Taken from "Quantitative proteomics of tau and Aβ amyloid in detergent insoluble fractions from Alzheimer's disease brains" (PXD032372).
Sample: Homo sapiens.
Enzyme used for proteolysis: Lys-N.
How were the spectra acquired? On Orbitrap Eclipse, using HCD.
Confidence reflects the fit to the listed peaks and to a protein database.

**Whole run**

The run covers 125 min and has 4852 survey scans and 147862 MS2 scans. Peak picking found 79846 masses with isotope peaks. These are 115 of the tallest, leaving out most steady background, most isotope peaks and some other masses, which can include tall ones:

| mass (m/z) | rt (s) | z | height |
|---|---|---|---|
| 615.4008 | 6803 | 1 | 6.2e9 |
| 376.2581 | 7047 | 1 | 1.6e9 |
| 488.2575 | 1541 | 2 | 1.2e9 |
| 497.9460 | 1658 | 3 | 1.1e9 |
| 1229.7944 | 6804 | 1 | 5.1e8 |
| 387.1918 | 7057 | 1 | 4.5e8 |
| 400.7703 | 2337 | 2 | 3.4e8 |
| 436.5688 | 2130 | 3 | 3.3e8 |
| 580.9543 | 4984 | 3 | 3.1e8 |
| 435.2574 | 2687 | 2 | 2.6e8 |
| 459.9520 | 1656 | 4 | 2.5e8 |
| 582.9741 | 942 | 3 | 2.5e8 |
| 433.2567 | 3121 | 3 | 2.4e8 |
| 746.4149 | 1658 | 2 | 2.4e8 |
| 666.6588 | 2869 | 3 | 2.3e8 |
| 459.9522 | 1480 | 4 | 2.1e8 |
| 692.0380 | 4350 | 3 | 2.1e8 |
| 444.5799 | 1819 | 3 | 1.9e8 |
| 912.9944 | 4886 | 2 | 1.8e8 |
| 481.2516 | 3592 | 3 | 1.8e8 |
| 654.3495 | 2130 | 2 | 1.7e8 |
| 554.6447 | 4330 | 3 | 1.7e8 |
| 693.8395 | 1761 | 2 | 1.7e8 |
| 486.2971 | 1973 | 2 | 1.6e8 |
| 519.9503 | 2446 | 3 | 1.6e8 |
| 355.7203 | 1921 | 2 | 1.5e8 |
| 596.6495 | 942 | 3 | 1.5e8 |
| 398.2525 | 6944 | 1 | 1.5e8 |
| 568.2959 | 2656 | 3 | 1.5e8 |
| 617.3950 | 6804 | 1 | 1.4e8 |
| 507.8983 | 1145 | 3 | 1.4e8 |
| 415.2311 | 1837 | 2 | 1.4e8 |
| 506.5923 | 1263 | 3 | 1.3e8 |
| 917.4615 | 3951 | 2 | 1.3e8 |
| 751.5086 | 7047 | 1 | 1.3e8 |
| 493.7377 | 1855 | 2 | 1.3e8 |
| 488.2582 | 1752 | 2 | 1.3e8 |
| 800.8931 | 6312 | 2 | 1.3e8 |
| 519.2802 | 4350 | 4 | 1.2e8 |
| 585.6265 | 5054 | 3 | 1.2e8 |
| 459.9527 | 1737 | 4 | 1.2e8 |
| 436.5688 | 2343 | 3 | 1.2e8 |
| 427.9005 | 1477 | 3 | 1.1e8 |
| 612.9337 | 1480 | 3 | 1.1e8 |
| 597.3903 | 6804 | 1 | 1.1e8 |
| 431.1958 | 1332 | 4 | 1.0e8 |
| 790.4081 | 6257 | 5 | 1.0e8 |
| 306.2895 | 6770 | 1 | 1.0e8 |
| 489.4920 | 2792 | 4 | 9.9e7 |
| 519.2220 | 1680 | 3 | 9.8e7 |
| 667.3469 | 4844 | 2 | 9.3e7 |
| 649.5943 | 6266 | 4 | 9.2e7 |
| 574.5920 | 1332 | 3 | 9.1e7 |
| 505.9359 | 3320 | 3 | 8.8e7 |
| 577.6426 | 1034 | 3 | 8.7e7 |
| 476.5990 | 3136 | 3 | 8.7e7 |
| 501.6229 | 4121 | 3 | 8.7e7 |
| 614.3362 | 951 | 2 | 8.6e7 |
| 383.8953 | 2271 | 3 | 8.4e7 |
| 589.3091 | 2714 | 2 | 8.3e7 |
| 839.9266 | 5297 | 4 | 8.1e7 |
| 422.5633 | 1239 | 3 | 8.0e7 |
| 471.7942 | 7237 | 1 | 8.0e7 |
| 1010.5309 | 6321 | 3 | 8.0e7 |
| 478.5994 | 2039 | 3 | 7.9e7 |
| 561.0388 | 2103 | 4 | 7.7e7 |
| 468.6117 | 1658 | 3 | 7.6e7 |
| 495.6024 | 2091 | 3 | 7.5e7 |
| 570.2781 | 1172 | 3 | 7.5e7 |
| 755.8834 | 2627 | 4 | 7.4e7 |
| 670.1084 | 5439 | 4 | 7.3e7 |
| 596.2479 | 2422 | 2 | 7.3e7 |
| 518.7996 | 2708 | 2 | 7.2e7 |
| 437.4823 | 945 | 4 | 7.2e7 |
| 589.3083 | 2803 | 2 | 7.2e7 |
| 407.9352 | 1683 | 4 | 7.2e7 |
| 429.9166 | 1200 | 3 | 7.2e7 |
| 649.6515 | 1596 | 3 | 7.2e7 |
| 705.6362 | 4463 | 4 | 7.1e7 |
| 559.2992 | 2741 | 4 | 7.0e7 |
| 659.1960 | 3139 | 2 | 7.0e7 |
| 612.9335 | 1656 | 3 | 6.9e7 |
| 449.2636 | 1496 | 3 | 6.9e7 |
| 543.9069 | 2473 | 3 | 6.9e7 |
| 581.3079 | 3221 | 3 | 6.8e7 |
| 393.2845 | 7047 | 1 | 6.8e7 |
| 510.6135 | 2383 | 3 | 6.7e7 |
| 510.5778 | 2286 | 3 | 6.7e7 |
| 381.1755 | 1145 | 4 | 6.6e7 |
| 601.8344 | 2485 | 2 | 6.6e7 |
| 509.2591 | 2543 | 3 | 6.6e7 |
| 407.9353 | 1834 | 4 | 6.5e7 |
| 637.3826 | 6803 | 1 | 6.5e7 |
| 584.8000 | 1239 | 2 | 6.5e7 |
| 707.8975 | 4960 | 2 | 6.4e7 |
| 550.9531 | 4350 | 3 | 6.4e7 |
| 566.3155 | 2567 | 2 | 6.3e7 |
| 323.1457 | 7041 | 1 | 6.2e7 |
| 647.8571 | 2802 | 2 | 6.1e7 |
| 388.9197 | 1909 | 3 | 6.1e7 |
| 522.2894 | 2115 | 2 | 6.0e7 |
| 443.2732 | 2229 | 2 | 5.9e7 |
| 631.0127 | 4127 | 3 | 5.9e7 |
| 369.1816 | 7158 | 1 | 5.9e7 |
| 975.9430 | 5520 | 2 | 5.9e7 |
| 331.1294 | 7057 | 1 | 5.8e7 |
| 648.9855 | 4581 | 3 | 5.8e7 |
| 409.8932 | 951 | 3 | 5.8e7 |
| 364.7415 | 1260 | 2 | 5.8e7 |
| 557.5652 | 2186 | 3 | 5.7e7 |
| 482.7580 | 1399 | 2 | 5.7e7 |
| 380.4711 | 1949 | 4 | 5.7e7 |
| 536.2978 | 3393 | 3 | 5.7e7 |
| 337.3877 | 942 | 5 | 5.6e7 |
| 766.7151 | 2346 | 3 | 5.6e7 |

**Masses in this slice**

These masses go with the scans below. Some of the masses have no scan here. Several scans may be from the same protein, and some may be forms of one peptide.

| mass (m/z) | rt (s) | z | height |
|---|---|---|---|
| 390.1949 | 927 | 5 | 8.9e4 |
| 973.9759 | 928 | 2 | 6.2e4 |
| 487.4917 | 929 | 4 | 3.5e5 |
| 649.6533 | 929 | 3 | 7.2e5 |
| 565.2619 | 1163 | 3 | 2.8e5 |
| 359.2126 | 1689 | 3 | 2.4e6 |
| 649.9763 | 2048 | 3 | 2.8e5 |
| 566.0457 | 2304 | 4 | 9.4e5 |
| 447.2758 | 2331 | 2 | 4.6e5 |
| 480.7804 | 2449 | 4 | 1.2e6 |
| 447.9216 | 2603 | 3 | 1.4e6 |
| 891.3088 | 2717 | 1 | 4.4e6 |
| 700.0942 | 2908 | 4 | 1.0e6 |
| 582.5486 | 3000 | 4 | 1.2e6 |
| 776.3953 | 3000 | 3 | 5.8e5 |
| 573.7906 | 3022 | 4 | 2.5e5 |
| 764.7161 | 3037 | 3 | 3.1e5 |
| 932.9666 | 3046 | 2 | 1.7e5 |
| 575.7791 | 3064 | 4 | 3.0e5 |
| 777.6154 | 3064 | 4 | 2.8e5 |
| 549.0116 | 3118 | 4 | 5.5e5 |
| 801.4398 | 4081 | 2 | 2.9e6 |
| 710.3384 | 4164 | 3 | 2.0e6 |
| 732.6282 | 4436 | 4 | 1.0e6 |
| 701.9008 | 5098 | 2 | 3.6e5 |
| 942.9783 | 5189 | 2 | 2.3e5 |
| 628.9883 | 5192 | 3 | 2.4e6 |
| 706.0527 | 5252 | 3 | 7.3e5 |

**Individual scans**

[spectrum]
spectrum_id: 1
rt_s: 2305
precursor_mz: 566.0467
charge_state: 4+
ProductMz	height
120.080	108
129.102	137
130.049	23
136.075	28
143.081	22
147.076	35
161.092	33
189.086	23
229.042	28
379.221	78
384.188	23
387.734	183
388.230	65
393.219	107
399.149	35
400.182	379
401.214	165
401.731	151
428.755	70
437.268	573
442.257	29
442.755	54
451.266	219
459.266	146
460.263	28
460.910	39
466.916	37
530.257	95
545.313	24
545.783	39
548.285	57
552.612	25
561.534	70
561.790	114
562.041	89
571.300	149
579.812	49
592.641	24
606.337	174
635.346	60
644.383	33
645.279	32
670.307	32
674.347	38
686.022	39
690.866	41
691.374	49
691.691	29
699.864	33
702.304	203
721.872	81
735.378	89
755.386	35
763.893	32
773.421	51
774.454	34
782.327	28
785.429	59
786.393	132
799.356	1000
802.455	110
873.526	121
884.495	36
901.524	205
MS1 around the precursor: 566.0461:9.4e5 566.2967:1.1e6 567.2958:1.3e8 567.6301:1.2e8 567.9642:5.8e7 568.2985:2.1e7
Fragment assignments:
606.337  y6
571.300  b10²⁺
459.266  y5
561.790  precursor-NH3⁴⁺
120.080  imm F
562.041  precursor-NH3⁴⁺ iso1
735.378  y7
561.534  precursor-H2O⁴⁺
388.230  y4
635.346  b11²⁺
690.866  b12-H2O²⁺
466.916  b12³⁺
755.386  b13-NH3²⁺
161.092  y2
699.864  b12²⁺
763.893  b13²⁺
691.691  y18³⁺
552.612  b14³⁺
189.086  b2
143.081  y2-H2O
Sequence: STPVRREVTDKEQEFAARAA - high
From: Band 4.1-like protein 3 (EPB41L3, Q9Y2J2)

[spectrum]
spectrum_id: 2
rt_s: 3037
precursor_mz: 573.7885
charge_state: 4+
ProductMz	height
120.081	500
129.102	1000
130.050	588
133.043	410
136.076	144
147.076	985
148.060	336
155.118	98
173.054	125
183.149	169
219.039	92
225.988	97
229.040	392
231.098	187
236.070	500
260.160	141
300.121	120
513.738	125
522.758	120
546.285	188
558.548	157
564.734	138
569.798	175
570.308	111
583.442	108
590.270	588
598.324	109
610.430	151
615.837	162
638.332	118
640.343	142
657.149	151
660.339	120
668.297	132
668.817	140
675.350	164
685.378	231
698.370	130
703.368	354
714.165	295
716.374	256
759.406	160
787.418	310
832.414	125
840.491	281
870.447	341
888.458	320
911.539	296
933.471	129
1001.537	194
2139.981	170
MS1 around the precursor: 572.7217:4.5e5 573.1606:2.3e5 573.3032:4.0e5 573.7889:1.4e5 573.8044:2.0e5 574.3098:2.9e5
Fragment assignments:
130.050  y1-H2O
590.270  b6
703.368  b7
148.060  y1
546.285  y5
231.098  y2-H2O
615.837  y11²⁺
933.471  b9
832.414  b8
522.758  b10-H2O²⁺
Sequence: KTESSGIETEPTVHHLPLSTE - high
From: Band 4.1-like protein 3 (EPB41L3, Q9Y2J2)

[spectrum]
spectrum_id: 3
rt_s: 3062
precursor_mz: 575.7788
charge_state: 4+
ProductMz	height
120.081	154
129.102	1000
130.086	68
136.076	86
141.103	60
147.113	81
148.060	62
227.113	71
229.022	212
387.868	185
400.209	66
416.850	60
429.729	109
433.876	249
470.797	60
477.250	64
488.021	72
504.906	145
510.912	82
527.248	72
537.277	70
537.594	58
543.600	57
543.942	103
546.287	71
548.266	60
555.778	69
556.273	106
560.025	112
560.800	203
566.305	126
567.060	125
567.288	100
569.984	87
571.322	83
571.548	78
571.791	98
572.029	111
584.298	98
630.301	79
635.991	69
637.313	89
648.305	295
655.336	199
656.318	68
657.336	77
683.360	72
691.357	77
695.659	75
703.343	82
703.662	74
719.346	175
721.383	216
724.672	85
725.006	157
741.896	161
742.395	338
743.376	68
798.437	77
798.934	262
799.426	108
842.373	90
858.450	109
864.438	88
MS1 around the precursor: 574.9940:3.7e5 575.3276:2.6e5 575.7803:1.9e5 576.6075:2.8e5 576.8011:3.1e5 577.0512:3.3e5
Fragment assignments:
129.102  y1-H2O
721.383  y6
725.006  y19³⁺ iso1
120.081  imm F
566.305  b5
429.729  y7²⁺
858.450  y7
556.273  b10²⁺
724.672  y19³⁺
147.113  y1
695.659  y18³⁺
527.248  b14³⁺
656.318  b12²⁺
130.086  y1-NH3
Sequence: KSHRGM(ox)TPAEAEMHFLENAK - low; alternatively KSHRGMTPAEAEM(ox)HFLENAK - low
From: Band 4.1-like protein 3 (EPB41L3, Q9Y2J2)

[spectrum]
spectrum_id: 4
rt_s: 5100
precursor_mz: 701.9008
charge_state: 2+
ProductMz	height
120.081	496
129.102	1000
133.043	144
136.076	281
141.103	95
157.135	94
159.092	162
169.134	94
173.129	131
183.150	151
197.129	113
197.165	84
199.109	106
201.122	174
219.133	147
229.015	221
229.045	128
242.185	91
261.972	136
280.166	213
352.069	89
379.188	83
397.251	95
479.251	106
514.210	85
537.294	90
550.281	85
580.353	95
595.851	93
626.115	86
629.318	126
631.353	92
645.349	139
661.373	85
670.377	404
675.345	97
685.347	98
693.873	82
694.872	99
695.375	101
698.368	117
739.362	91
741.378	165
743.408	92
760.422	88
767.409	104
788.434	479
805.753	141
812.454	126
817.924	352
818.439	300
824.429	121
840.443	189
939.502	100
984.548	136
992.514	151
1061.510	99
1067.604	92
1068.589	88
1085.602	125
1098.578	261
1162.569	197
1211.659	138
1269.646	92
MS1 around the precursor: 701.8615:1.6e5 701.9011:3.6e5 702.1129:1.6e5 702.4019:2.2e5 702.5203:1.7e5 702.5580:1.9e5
Fragment assignments:
120.081  imm F
788.434  b7
201.122  y2-H2O
219.133  y2
984.548  b9
1085.602  b10
675.345  b6
1067.604  b10-H2O
Sequence: KFGNEVIPVTVTV - high
From: Acetyl-CoA acetyltransferase, mitochondrial (ACAT1, P24752)

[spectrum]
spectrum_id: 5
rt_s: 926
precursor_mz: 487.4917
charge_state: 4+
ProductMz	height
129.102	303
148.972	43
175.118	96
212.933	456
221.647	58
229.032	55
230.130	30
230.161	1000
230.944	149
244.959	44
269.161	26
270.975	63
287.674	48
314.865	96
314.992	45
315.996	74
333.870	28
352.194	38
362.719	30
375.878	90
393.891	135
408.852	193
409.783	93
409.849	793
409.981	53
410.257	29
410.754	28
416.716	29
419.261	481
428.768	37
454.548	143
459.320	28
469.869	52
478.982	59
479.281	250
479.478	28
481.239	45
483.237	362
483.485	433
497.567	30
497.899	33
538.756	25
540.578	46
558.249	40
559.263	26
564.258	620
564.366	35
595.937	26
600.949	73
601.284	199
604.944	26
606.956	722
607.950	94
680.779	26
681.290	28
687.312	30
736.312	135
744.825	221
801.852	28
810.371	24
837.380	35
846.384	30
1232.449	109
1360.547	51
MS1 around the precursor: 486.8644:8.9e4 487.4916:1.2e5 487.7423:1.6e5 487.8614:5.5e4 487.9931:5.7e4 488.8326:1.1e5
Fragment assignments:
230.161  y3²⁺
606.956  y14³⁺
564.258  y13³⁺
483.485  precursor-NH3⁴⁺ iso1
483.237  precursor-NH3⁴⁺
129.102  b2²⁺
744.825  b12²⁺
454.548  y10³⁺
736.312  b12-NH3²⁺
175.118  y1
221.647  y3-NH3²⁺
287.674  y4²⁺
540.578  y12³⁺
481.239  y7²⁺
352.194  y5²⁺
497.899  y11³⁺ iso1
687.312  b11²⁺
497.567  y11³⁺
416.716  y6²⁺
801.852  y12-NH3²⁺
538.756  y8²⁺
810.371  y12²⁺
Sequence: KKAEEERDEEEDKRR - very high
From: Band 4.1-like protein 3 (EPB41L3, Q9Y2J2)

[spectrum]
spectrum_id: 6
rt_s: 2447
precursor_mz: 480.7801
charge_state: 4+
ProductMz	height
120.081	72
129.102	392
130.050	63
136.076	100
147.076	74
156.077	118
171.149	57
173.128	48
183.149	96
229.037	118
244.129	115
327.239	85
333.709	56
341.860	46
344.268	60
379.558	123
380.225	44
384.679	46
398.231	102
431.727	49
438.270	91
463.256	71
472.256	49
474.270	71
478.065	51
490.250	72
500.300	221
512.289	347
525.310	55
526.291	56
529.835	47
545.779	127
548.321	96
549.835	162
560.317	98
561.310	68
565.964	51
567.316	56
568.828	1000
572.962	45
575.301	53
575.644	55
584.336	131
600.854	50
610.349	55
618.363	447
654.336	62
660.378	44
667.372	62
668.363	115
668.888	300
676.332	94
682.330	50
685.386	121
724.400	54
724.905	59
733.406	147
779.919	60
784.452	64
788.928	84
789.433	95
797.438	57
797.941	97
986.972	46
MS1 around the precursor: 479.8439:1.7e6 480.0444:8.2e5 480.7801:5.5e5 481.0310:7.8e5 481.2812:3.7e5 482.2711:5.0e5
Fragment assignments:
568.828  y9²⁺
618.363  y10²⁺
512.289  y8²⁺
668.888  y11²⁺
733.406  y12²⁺
584.336  b5
379.558  y9³⁺
685.386  b6
156.077  y1
668.363  b6-NH3
398.231  y6²⁺
560.317  y9-NH3²⁺
797.941  y13²⁺ iso1
789.433  y13-NH3²⁺ iso1
438.270  b4-NH3
327.239  b3
788.928  y13-NH3²⁺
784.452  b7
667.372  b6-H2O
724.905  y12-H2O²⁺ iso1
797.438  y13²⁺
567.316  b5-NH3
333.709  y5²⁺
724.400  y12-H2O²⁺
341.860  y8³⁺
660.378  y11-NH3²⁺
Sequence: KVVQETVLVEERRVVH - very high
From: Band 4.1-like protein 3 (EPB41L3, Q9Y2J2)

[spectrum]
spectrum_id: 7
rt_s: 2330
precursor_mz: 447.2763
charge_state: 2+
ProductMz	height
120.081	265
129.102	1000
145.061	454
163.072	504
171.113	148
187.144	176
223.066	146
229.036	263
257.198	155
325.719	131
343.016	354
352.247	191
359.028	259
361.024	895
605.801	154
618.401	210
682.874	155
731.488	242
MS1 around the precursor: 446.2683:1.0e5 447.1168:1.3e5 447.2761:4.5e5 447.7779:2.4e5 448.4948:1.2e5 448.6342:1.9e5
Fragment assignments:
163.072  y2
145.061  y2-H2O
120.081  imm F
731.488  b6
618.401  b5
257.198  b2
Sequence: KKFLTLGS - high
From: Band 4.1-like protein 3 (EPB41L3, Q9Y2J2)

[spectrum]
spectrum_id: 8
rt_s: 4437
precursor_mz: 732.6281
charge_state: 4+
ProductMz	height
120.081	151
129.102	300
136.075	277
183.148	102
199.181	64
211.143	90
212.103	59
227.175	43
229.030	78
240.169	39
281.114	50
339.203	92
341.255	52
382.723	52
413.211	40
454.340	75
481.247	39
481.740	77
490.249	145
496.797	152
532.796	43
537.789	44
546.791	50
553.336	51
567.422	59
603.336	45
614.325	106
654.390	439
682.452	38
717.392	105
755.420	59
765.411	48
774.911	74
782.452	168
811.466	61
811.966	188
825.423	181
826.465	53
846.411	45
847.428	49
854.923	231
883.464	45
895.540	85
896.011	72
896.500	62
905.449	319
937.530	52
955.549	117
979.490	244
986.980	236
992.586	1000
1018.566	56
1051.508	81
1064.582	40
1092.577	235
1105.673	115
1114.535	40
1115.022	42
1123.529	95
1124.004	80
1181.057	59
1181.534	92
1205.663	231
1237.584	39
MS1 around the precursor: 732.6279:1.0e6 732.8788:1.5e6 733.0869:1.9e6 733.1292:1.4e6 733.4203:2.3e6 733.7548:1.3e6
Fragment assignments:
905.449  y15²⁺
136.075  imm Y
986.980  y16²⁺
854.923  y14²⁺
1205.663  y10
120.081  imm F
955.549  b9
717.392  y12²⁺
1123.529  y19²⁺
211.143  b2-NH3
1051.508  y17²⁺
454.340  b4
774.911  y13²⁺
1181.057  y20²⁺
567.422  b5
937.530  b9-H2O
341.255  b3
281.114  y2
603.336  y10²⁺
846.411  y14-NH3²⁺
1115.022  y19-NH3²⁺
1114.535  y19-H2O²⁺
1237.584  y21²⁺
682.452  b6
Sequence: KVILLDGSEYTC(cam)DVEKRSRGQVLFD - very high
From: Band 4.1-like protein 3 (EPB41L3, Q9Y2J2)
Looks chimeric with: KAGQTQPNPGILPIQPALTPR [z=3] - b6 614.325, y6 654.390, y7 782.452, b8 825.423, y8 895.540, b10 979.490, y9 992.586, b11 1092.577, y10 1105.673

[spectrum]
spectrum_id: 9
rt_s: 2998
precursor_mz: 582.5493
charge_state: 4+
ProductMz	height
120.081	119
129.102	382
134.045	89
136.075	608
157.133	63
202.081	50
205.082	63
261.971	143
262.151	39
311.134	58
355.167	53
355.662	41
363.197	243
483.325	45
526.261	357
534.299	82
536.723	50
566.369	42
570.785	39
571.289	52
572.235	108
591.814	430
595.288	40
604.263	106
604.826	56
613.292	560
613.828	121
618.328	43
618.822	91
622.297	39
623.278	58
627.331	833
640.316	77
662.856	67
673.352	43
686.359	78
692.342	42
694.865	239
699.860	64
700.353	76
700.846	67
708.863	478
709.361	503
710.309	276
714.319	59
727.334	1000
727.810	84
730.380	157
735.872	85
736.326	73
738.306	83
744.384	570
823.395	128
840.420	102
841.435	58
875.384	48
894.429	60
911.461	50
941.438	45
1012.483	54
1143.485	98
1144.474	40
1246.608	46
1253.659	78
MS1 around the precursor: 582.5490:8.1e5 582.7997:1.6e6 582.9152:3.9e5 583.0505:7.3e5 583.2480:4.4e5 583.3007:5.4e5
Fragment assignments:
727.334  y6
627.331  b11²⁺
136.075  imm Y
744.384  b13²⁺
613.292  y5
709.361  b12²⁺ iso1
708.863  b12²⁺
591.814  b10²⁺
526.261  y4
710.309  y6-NH3
363.197  y3
823.395  y7-NH3
840.420  y7
618.822  b11-NH3²⁺
735.872  b13-NH3²⁺
534.299  b9²⁺
1253.659  b11
700.353  b12-NH3²⁺
699.860  b12-H2O²⁺
355.167  y6-H2O²⁺
911.461  y8
202.081  int(NS)
618.328  b11-H2O²⁺
355.662  y6-NH3²⁺
595.288  y5-H2O
262.151  y2
Sequence: KLNIARNEQDAYAINSYTRS - very high
From: Acetyl-CoA acetyltransferase, mitochondrial (ACAT1, P24752)

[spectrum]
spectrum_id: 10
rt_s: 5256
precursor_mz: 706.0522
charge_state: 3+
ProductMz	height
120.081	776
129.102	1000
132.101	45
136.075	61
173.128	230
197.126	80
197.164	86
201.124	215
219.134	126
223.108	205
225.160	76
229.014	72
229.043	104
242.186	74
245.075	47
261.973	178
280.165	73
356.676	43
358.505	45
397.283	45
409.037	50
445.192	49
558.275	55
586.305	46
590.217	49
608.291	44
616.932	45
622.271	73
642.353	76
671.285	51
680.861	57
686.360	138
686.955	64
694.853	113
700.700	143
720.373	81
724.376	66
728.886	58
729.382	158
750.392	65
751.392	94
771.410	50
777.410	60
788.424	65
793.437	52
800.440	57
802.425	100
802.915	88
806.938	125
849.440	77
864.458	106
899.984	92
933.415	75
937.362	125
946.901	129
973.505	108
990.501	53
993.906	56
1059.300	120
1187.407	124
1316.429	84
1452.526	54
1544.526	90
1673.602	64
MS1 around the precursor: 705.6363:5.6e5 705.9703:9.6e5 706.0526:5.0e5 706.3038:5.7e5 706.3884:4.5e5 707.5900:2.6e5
Fragment assignments:
120.081  imm F
201.124  y2-H2O
219.134  y2
694.853  b13²⁺
751.392  b14²⁺
899.984  b17²⁺
849.440  b16²⁺
586.305  b5
Sequence: KAAWEAGKFGNEVIPVTVTV - high
From: Acetyl-CoA acetyltransferase, mitochondrial (ACAT1, P24752)

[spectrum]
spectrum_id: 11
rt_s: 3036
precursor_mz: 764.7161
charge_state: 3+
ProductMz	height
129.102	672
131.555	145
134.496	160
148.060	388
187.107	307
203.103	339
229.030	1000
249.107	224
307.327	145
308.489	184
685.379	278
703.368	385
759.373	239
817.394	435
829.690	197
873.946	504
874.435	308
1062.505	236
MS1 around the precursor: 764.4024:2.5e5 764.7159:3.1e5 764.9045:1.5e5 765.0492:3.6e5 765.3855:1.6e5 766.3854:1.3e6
Fragment assignments:
873.946  b16²⁺
817.394  b15²⁺
148.060  y1
703.368  b7
685.379  int(PTVHHL)
1062.505  b10
249.107  y2
Sequence: KTESSGIETEPTVHHLPLSTE - high
From: Band 4.1-like protein 3 (EPB41L3, Q9Y2J2)

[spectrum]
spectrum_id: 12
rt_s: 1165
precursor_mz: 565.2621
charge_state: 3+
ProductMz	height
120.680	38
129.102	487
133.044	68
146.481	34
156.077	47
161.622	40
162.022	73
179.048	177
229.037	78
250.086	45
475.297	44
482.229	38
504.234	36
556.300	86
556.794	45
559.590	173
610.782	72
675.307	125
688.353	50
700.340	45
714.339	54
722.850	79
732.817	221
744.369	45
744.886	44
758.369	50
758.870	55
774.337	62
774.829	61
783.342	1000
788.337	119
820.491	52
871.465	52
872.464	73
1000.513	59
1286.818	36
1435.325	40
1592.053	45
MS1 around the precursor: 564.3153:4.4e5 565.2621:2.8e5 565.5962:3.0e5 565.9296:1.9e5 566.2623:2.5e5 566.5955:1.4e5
Fragment assignments:
783.342  y12²⁺
732.817  y11²⁺
179.048  y1
559.590  precursor-NH3³⁺
675.307  y10²⁺
722.850  b11²⁺
610.782  y9²⁺
133.044  imm C(cam)
774.337  y12-H2O²⁺
774.829  y12-NH3²⁺
714.339  b11-NH3²⁺
250.086  y2
Sequence: KTDEQRC(cam)RLQEAC(cam) - very high
From: cAMP-dependent protein kinase type II-alpha regulatory subunit (PRKAR2A, P13861)

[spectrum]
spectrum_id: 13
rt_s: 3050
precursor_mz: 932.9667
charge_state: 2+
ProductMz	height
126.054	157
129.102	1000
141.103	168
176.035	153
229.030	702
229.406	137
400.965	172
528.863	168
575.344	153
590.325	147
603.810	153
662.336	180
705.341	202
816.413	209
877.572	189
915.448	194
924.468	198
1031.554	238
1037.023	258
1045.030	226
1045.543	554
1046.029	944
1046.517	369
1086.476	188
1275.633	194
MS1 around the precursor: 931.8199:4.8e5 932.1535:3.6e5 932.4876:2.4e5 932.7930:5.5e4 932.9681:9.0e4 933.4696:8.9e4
Fragment assignments:
1031.554  b8
816.413  b13²⁺
705.341  y6
924.468  precursor-NH3²⁺
1275.633  b10
590.325  y5
Sequence: KQLEYQQLEDDKLSQ - high
From: Band 4.1-like protein 3 (EPB41L3, Q9Y2J2)

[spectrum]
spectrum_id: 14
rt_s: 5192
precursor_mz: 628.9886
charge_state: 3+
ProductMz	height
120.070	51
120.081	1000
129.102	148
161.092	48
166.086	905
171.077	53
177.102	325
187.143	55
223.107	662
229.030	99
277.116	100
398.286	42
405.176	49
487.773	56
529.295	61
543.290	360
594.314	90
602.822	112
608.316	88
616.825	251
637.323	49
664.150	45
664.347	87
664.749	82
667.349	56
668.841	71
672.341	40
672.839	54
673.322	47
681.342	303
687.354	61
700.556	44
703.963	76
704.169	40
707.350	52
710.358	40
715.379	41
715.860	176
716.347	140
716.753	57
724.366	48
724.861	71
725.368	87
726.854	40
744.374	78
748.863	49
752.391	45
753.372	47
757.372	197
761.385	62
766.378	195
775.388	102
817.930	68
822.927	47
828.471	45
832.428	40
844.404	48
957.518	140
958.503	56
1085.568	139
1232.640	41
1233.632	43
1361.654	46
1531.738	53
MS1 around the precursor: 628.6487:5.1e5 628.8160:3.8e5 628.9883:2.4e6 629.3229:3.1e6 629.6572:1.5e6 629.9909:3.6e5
Fragment assignments:
120.081  imm F
166.086  y1
223.107  y2
543.290  b9²⁺
681.342  b11²⁺
616.825  b10²⁺
766.378  b13-H2O²⁺
715.860  b12-H2O²⁺
716.347  b12-NH3²⁺
957.518  b8
1085.568  b9
775.388  b13²⁺
277.116  int(EF)
608.316  b10-NH3²⁺
725.368  b12²⁺ iso1
724.861  b12²⁺
672.839  b11-H2O²⁺ iso1
1531.738  b13-H2O
405.176  int(FEQ)
822.927  b14-H2O²⁺
828.471  b7
398.286  b3
1232.640  b10
672.341  b11-H2O²⁺
Sequence: KIRPGEFEQFESTIGF - very high
From: Band 4.1-like protein 3 (EPB41L3, Q9Y2J2)

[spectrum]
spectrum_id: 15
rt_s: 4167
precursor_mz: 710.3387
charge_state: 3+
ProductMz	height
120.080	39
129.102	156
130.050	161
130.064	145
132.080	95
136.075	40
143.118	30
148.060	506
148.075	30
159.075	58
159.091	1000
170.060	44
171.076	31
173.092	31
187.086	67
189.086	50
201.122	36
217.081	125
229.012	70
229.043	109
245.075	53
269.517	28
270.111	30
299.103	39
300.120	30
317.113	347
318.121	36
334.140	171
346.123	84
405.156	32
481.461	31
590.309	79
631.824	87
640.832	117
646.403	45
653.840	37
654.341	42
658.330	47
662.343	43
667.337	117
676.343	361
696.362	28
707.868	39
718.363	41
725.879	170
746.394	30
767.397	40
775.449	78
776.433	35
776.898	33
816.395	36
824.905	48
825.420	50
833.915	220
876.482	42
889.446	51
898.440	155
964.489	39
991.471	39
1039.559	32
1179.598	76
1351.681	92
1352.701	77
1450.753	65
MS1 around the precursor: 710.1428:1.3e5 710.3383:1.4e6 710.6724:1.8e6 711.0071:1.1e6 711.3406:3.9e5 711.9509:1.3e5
Fragment assignments:
159.091  imm W
148.060  y1
676.343  b12²⁺
833.915  b15²⁺
334.140  y2
725.879  b13²⁺
130.050  y1-H2O
898.440  b16²⁺
217.081  int(TD)
640.832  b11²⁺
667.337  b12-H2O²⁺
1351.681  b12
631.824  b11-H2O²⁺
346.123  int(TN(deam)E)
590.309  b10²⁺
775.449  b6
1179.598  b10
1450.753  b13
245.075  int(N(deam)E)
889.446  b16-H2O²⁺
189.086  int(TS)
824.905  b15-H2O²⁺
646.403  b5
876.482  b7
767.397  b14-H2O²⁺
120.080  imm F
991.471  b17²⁺
201.122  int(VT)
173.092  int(TA)
171.076  int(TS-H2O)
Sequence: KRTFLETSTDTAVTN(deam)EWE - high
From: Band 4.1-like protein 3 (EPB41L3, Q9Y2J2)

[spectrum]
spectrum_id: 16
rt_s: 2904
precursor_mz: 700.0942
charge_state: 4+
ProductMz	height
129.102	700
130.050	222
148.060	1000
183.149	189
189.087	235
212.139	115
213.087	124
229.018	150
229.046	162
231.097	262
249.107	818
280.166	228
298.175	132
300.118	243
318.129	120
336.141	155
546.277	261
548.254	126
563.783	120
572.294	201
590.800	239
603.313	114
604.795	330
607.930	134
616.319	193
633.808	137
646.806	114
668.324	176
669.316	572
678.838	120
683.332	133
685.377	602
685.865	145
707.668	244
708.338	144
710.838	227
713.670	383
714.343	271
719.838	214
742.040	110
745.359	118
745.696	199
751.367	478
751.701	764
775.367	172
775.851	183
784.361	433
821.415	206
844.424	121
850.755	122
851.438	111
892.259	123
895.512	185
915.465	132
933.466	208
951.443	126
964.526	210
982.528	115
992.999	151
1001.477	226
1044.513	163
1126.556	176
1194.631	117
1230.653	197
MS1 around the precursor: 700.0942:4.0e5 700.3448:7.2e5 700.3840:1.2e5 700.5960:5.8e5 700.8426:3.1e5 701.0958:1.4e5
Relative to scan 11, the neutral mass is about 505.22 Da heavier. Shared peaks include that scan's y1 and y2. Moved by the same mass, divided by the ion's charge: scan 11's b16²⁺ to 1126.556 (b20²⁺ here).
Fragment assignments:
148.060  y1
249.107  y2
751.701  b20³⁺ iso1
685.377  int(PTVHHL)
669.316  b12²⁺
751.367  b20³⁺
784.361  b14²⁺
713.670  b19³⁺
604.795  b11²⁺
231.097  y2-H2O
546.277  y5
189.087  int(ST)
280.166  int(PTV-H2O)
710.838  b13-H2O²⁺
1001.477  b18²⁺
130.050  y1-H2O
719.838  b13²⁺
933.466  y8
821.415  b22³⁺
572.294  int(PTVHH)
1230.653  y11
616.319  y17³⁺
775.851  b14-NH3²⁺
1126.556  b20²⁺
775.367  b14-H2O²⁺
336.141  y3
915.465  y8-H2O
298.175  int(PTV)
951.443  b8
548.254  b10²⁺
318.129  y3-H2O
212.139  b2-CH4SO
Sequence: KM(ox)ETKTESSGIETEPTVHHLPLSTE - very high
From: Band 4.1-like protein 3 (EPB41L3, Q9Y2J2)

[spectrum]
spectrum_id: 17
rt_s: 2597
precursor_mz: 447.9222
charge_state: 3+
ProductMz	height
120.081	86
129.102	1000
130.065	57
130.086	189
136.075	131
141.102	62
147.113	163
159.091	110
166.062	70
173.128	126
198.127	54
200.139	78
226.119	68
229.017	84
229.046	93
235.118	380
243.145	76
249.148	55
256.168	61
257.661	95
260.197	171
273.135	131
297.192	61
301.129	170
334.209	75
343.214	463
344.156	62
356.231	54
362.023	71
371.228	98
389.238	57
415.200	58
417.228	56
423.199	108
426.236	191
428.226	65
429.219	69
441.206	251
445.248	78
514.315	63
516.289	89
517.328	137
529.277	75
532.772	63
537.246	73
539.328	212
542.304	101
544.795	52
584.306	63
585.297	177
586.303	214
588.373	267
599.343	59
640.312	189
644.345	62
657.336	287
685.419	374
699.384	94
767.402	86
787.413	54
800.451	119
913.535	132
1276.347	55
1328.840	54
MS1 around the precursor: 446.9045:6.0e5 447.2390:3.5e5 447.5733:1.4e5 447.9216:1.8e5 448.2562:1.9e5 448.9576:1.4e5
Fragment assignments:
129.102  y1-H2O
343.214  y6²⁺
685.419  y6
657.336  b5
588.373  y5
426.236  int(PAKE)
640.312  b5-NH3
130.086  y1-NH3
260.197  y2
147.113  y1
517.328  y4
913.535  y8
800.451  y7
159.091  imm W
542.304  b4
371.228  y3-H2O
243.145  b2
334.209  y6-H2O²⁺
429.219  b3
226.119  b2-NH3
514.315  a4
532.772  b9-H2O²⁺
297.192  int(PAK)
415.200  int(WLD)
389.238  y3
Sequence: KNWLDPAKEIK - very high
From: Band 4.1-like protein 3 (EPB41L3, Q9Y2J2) (or a close relative)
Looks chimeric with: KGAVDGGLSIPHST [z=3] - y3 344.156, b4 356.231, y4 441.206, b7 585.297

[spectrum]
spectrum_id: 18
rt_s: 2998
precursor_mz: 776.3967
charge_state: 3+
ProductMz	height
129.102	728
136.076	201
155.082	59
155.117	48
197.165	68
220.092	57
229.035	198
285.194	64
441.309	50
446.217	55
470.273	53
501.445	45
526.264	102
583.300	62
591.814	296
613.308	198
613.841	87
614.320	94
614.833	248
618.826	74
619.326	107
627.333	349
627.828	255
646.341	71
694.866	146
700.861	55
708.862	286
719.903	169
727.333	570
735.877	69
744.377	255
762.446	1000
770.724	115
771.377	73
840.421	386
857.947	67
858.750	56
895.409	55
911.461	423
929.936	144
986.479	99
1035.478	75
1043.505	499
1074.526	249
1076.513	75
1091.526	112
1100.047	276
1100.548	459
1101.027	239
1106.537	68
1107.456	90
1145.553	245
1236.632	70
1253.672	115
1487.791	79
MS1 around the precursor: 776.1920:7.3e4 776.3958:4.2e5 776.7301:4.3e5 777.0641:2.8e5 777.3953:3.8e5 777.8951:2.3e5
Same neutral mass as scan 9, at another charge and at about the same time. Recurring here: scan 9's b11, b11²⁺, b12²⁺, b13²⁺, y4, y6, y7 and y8.
Fragment assignments:
727.333  y6
1043.505  y18²⁺
1100.548  y19²⁺ iso1
911.461  y8
840.421  y7
627.333  b11²⁺
591.814  b10²⁺
708.862  b12²⁺
1100.047  y19²⁺
744.377  b13²⁺
1074.526  y9
1145.553  y10
136.076  imm Y
929.936  y16²⁺
1253.672  b11
770.724  precursor-NH3³⁺
1091.526  y19-NH3²⁺
619.326  b11-NH3²⁺ iso1
526.264  y4
986.479  y17²⁺
618.826  b11-NH3²⁺
1236.632  b11-NH3
735.877  b13-NH3²⁺
857.947  b15²⁺
583.300  b10-NH3²⁺
470.273  b8²⁺
Sequence: KLNIARNEQDAYAINSYTRS - very high
From: Acetyl-CoA acetyltransferase, mitochondrial (ACAT1, P24752)

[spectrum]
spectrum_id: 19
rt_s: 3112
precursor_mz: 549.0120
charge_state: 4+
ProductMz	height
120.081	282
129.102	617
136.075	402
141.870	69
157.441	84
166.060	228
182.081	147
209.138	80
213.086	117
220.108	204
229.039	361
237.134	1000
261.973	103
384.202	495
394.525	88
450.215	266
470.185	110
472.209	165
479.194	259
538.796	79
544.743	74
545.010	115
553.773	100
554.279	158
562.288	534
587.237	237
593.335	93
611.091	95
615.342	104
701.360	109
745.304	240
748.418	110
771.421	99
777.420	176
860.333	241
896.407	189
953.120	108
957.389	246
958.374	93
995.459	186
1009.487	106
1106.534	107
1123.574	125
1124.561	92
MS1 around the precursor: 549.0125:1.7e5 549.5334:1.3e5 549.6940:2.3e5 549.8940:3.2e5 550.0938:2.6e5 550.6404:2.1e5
Fragment assignments:
562.288  b8²⁺
136.075  imm Y
120.081  imm F
479.194  y8²⁺
957.389  y8
860.333  y7
745.304  y6
587.237  y4
472.209  y3
1123.574  b8
470.185  y8-H2O²⁺
1106.534  b8-NH3
553.773  b8-NH3²⁺
Sequence: KVFRQYWDIPDGTDC(cam)HR - high
From: NADH dehydrogenase [ubiquinone] 1 alpha subcomplex subunit 11 (NDUFA11, Q86Y39)

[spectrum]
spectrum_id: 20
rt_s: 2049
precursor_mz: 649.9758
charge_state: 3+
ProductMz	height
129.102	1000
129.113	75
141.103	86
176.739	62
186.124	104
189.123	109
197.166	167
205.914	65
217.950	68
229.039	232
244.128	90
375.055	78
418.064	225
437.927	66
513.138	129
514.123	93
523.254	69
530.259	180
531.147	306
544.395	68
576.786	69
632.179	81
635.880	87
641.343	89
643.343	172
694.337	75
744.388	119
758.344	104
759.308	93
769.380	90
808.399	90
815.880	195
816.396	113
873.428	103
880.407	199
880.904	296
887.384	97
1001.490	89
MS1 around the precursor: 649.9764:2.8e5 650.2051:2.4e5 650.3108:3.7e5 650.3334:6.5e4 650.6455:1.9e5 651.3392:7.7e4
Fragment assignments:
880.904  b18²⁺ iso1
880.407  b18²⁺
815.880  b17²⁺
530.259  b6
643.343  b7
744.388  b8
189.123  y2
186.124  b2
873.428  b9
1001.490  b11
694.337  b14²⁺
Sequence: GKEGSALTEGAKEEGGEEVA - moderate; alternatively (cam)-KEGSALTEGAKEEGGEEVA - very low; alternatively KE(cam)GSALTEGAKEEGGEEVA - very low

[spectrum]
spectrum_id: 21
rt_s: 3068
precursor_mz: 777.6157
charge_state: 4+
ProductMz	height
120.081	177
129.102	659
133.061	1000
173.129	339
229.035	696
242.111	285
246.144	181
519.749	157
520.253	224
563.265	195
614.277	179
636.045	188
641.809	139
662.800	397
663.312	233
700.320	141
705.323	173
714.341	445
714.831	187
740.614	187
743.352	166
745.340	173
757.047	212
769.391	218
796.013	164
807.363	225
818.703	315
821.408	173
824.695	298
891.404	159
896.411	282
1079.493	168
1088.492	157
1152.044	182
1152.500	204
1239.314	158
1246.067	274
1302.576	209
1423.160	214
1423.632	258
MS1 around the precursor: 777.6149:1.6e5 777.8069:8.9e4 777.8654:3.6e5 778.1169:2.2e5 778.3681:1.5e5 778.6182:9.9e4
Fragment assignments:
133.061  y1
714.341  b12²⁺
896.411  y17-NH3²⁺
807.363  b14²⁺
1423.160  b26-NH3²⁺
563.265  b9²⁺
246.144  y2
120.081  imm F
705.323  b12-H2O²⁺
519.749  b8²⁺
Sequence: KRFQDSEFSSSQGEDEKTSQTSLTASIN - low
From: Soluble lamin-associated protein of 75 kDa (FAM169A, Q9Y6X4), if the peptide is right

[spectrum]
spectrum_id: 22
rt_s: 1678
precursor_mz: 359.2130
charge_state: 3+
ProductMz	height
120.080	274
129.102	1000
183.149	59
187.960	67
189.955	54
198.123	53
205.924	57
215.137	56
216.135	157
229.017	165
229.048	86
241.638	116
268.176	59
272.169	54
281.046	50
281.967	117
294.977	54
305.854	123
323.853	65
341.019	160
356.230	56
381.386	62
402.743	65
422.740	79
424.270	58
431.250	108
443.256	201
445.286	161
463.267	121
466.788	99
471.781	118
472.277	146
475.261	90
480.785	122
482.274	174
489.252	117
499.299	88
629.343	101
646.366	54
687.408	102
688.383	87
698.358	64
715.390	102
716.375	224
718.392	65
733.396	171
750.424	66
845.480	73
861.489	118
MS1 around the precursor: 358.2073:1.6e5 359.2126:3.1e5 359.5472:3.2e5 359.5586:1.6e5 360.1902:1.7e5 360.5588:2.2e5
Fragment assignments:
120.080  imm F
716.375  b6-NH3
482.274  b4-NH3
733.396  b6
472.277  b8-NH3²⁺
480.785  b8²⁺
861.489  b7
471.781  b8-H2O²⁺
241.638  b4-NH3²⁺
431.250  b7²⁺
715.390  b6-H2O
629.343  b5-NH3
499.299  b4
422.740  b7-NH3²⁺
268.176  b2-NH3
215.137  y2
646.366  b5
Sequence: KRVDFSKVP - very high
From: Acetyl-CoA acetyltransferase, mitochondrial (ACAT1, P24752)

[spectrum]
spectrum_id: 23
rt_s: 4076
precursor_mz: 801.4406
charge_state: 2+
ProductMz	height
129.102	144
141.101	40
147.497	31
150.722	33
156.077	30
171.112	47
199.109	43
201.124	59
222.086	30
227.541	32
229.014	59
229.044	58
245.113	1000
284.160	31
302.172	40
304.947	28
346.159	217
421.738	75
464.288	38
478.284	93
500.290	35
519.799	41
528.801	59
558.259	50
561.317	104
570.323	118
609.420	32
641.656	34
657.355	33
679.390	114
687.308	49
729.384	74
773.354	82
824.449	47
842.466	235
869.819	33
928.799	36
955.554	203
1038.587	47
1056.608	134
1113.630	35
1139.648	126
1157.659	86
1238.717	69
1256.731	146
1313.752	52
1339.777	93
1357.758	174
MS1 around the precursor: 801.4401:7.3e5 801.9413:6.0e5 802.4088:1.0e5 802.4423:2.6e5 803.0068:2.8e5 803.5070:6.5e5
Fragment assignments:
245.113  y2
842.466  b8
346.159  y3
955.554  b9
1357.758  b13
1256.731  b12
1056.608  b10
1139.648  b11-H2O
570.323  b11-H2O²⁺
679.390  b13²⁺
1339.777  b13-H2O
478.284  b9²⁺
1157.659  b11
421.738  b8²⁺
729.384  b7
1238.717  b12-H2O
528.801  b10²⁺
201.124  int(IS)
171.112  int(GI)
1038.587  b10-H2O
824.449  b8-H2O
199.109  int(TP)
519.799  b10-H2O²⁺
302.172  int(TTV)
284.160  int(TTV-H2O)
Sequence: KGISQTNLITTVTPE - very high
From: Band 4.1-like protein 3 (EPB41L3, Q9Y2J2)

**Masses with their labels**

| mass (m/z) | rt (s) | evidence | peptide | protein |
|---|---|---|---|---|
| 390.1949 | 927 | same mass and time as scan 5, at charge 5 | KKAEEERDEEEDKRR | EPB41L3 |
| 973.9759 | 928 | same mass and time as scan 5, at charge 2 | KKAEEERDEEEDKRR | EPB41L3 |
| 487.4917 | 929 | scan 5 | KKAEEERDEEEDKRR | EPB41L3 |
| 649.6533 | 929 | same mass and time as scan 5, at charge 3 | KKAEEERDEEEDKRR | EPB41L3 |
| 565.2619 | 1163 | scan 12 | KTDEQRC(cam)RLQEAC(cam) | PRKAR2A |
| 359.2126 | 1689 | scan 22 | KRVDFSKVP | ACAT1 |
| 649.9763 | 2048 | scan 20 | GKEGSALTEGAKEEGGEEVA (uncertain) | - |
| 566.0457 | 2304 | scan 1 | STPVRREVTDKEQEFAARAA | EPB41L3 |
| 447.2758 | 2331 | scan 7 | KKFLTLGS | EPB41L3 |
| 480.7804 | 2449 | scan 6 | KVVQETVLVEERRVVH | EPB41L3 |
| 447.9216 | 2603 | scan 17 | KNWLDPAKEIK | EPB41L3 (or a close relative) |
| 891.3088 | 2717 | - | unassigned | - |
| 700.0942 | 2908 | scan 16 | KM(ox)ETKTESSGIETEPTVHHLPLSTE | EPB41L3 |
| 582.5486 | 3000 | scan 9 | KLNIARNEQDAYAINSYTRS | ACAT1 |
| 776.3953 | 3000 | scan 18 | KLNIARNEQDAYAINSYTRS | ACAT1 |
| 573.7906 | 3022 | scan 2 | KTESSGIETEPTVHHLPLSTE | EPB41L3 |
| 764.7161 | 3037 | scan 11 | KTESSGIETEPTVHHLPLSTE | EPB41L3 |
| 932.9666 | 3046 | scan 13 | KQLEYQQLEDDKLSQ | EPB41L3 |
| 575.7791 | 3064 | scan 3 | KSHRGM(ox)TPAEAEMHFLENAK (site uncertain) | EPB41L3 |
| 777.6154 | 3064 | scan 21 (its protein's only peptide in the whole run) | KRFQDSEFSSSQGEDEKTSQTSLTASIN (uncertain) | FAM169A, if the peptide is right (rests on one peptide) |
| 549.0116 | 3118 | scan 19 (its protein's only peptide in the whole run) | KVFRQYWDIPDGTDC(cam)HR | NDUFA11 (rests on one peptide) |
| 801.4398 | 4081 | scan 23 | KGISQTNLITTVTPE | EPB41L3 |
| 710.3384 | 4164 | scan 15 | KRTFLETSTDTAVTN(deam)EWE | EPB41L3 |
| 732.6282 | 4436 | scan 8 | KVILLDGSEYTC(cam)DVEKRSRGQVLFD | EPB41L3 |
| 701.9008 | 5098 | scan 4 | KFGNEVIPVTVTV | ACAT1 |
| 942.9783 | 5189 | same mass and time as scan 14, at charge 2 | KIRPGEFEQFESTIGF | EPB41L3 |
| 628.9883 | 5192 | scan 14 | KIRPGEFEQFESTIGF | EPB41L3 |
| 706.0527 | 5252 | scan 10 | KAAWEAGKFGNEVIPVTVTV | ACAT1 |

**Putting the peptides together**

- Scans 1, 2, 3, 5, 6, 7, 8, 11, 13, 14, 15, 16, 17 and 23: 13 peptides of Band 4.1-like protein 3 (EPB41L3, Q9Y2J2). These scans cover residues 55-89, 113-137, 162-172, 272-291, 350-365, 397-404, 457-486, 739-756 and 825-865 of its 1087 residues. 1 of the peptides could also come from a close relative.
- Scans 4, 9, 10, 18 and 22: 4 peptides of Acetyl-CoA acetyltransferase, mitochondrial (ACAT1, P24752). These scans cover residues 203-242 and 257-265 of its 427 residues.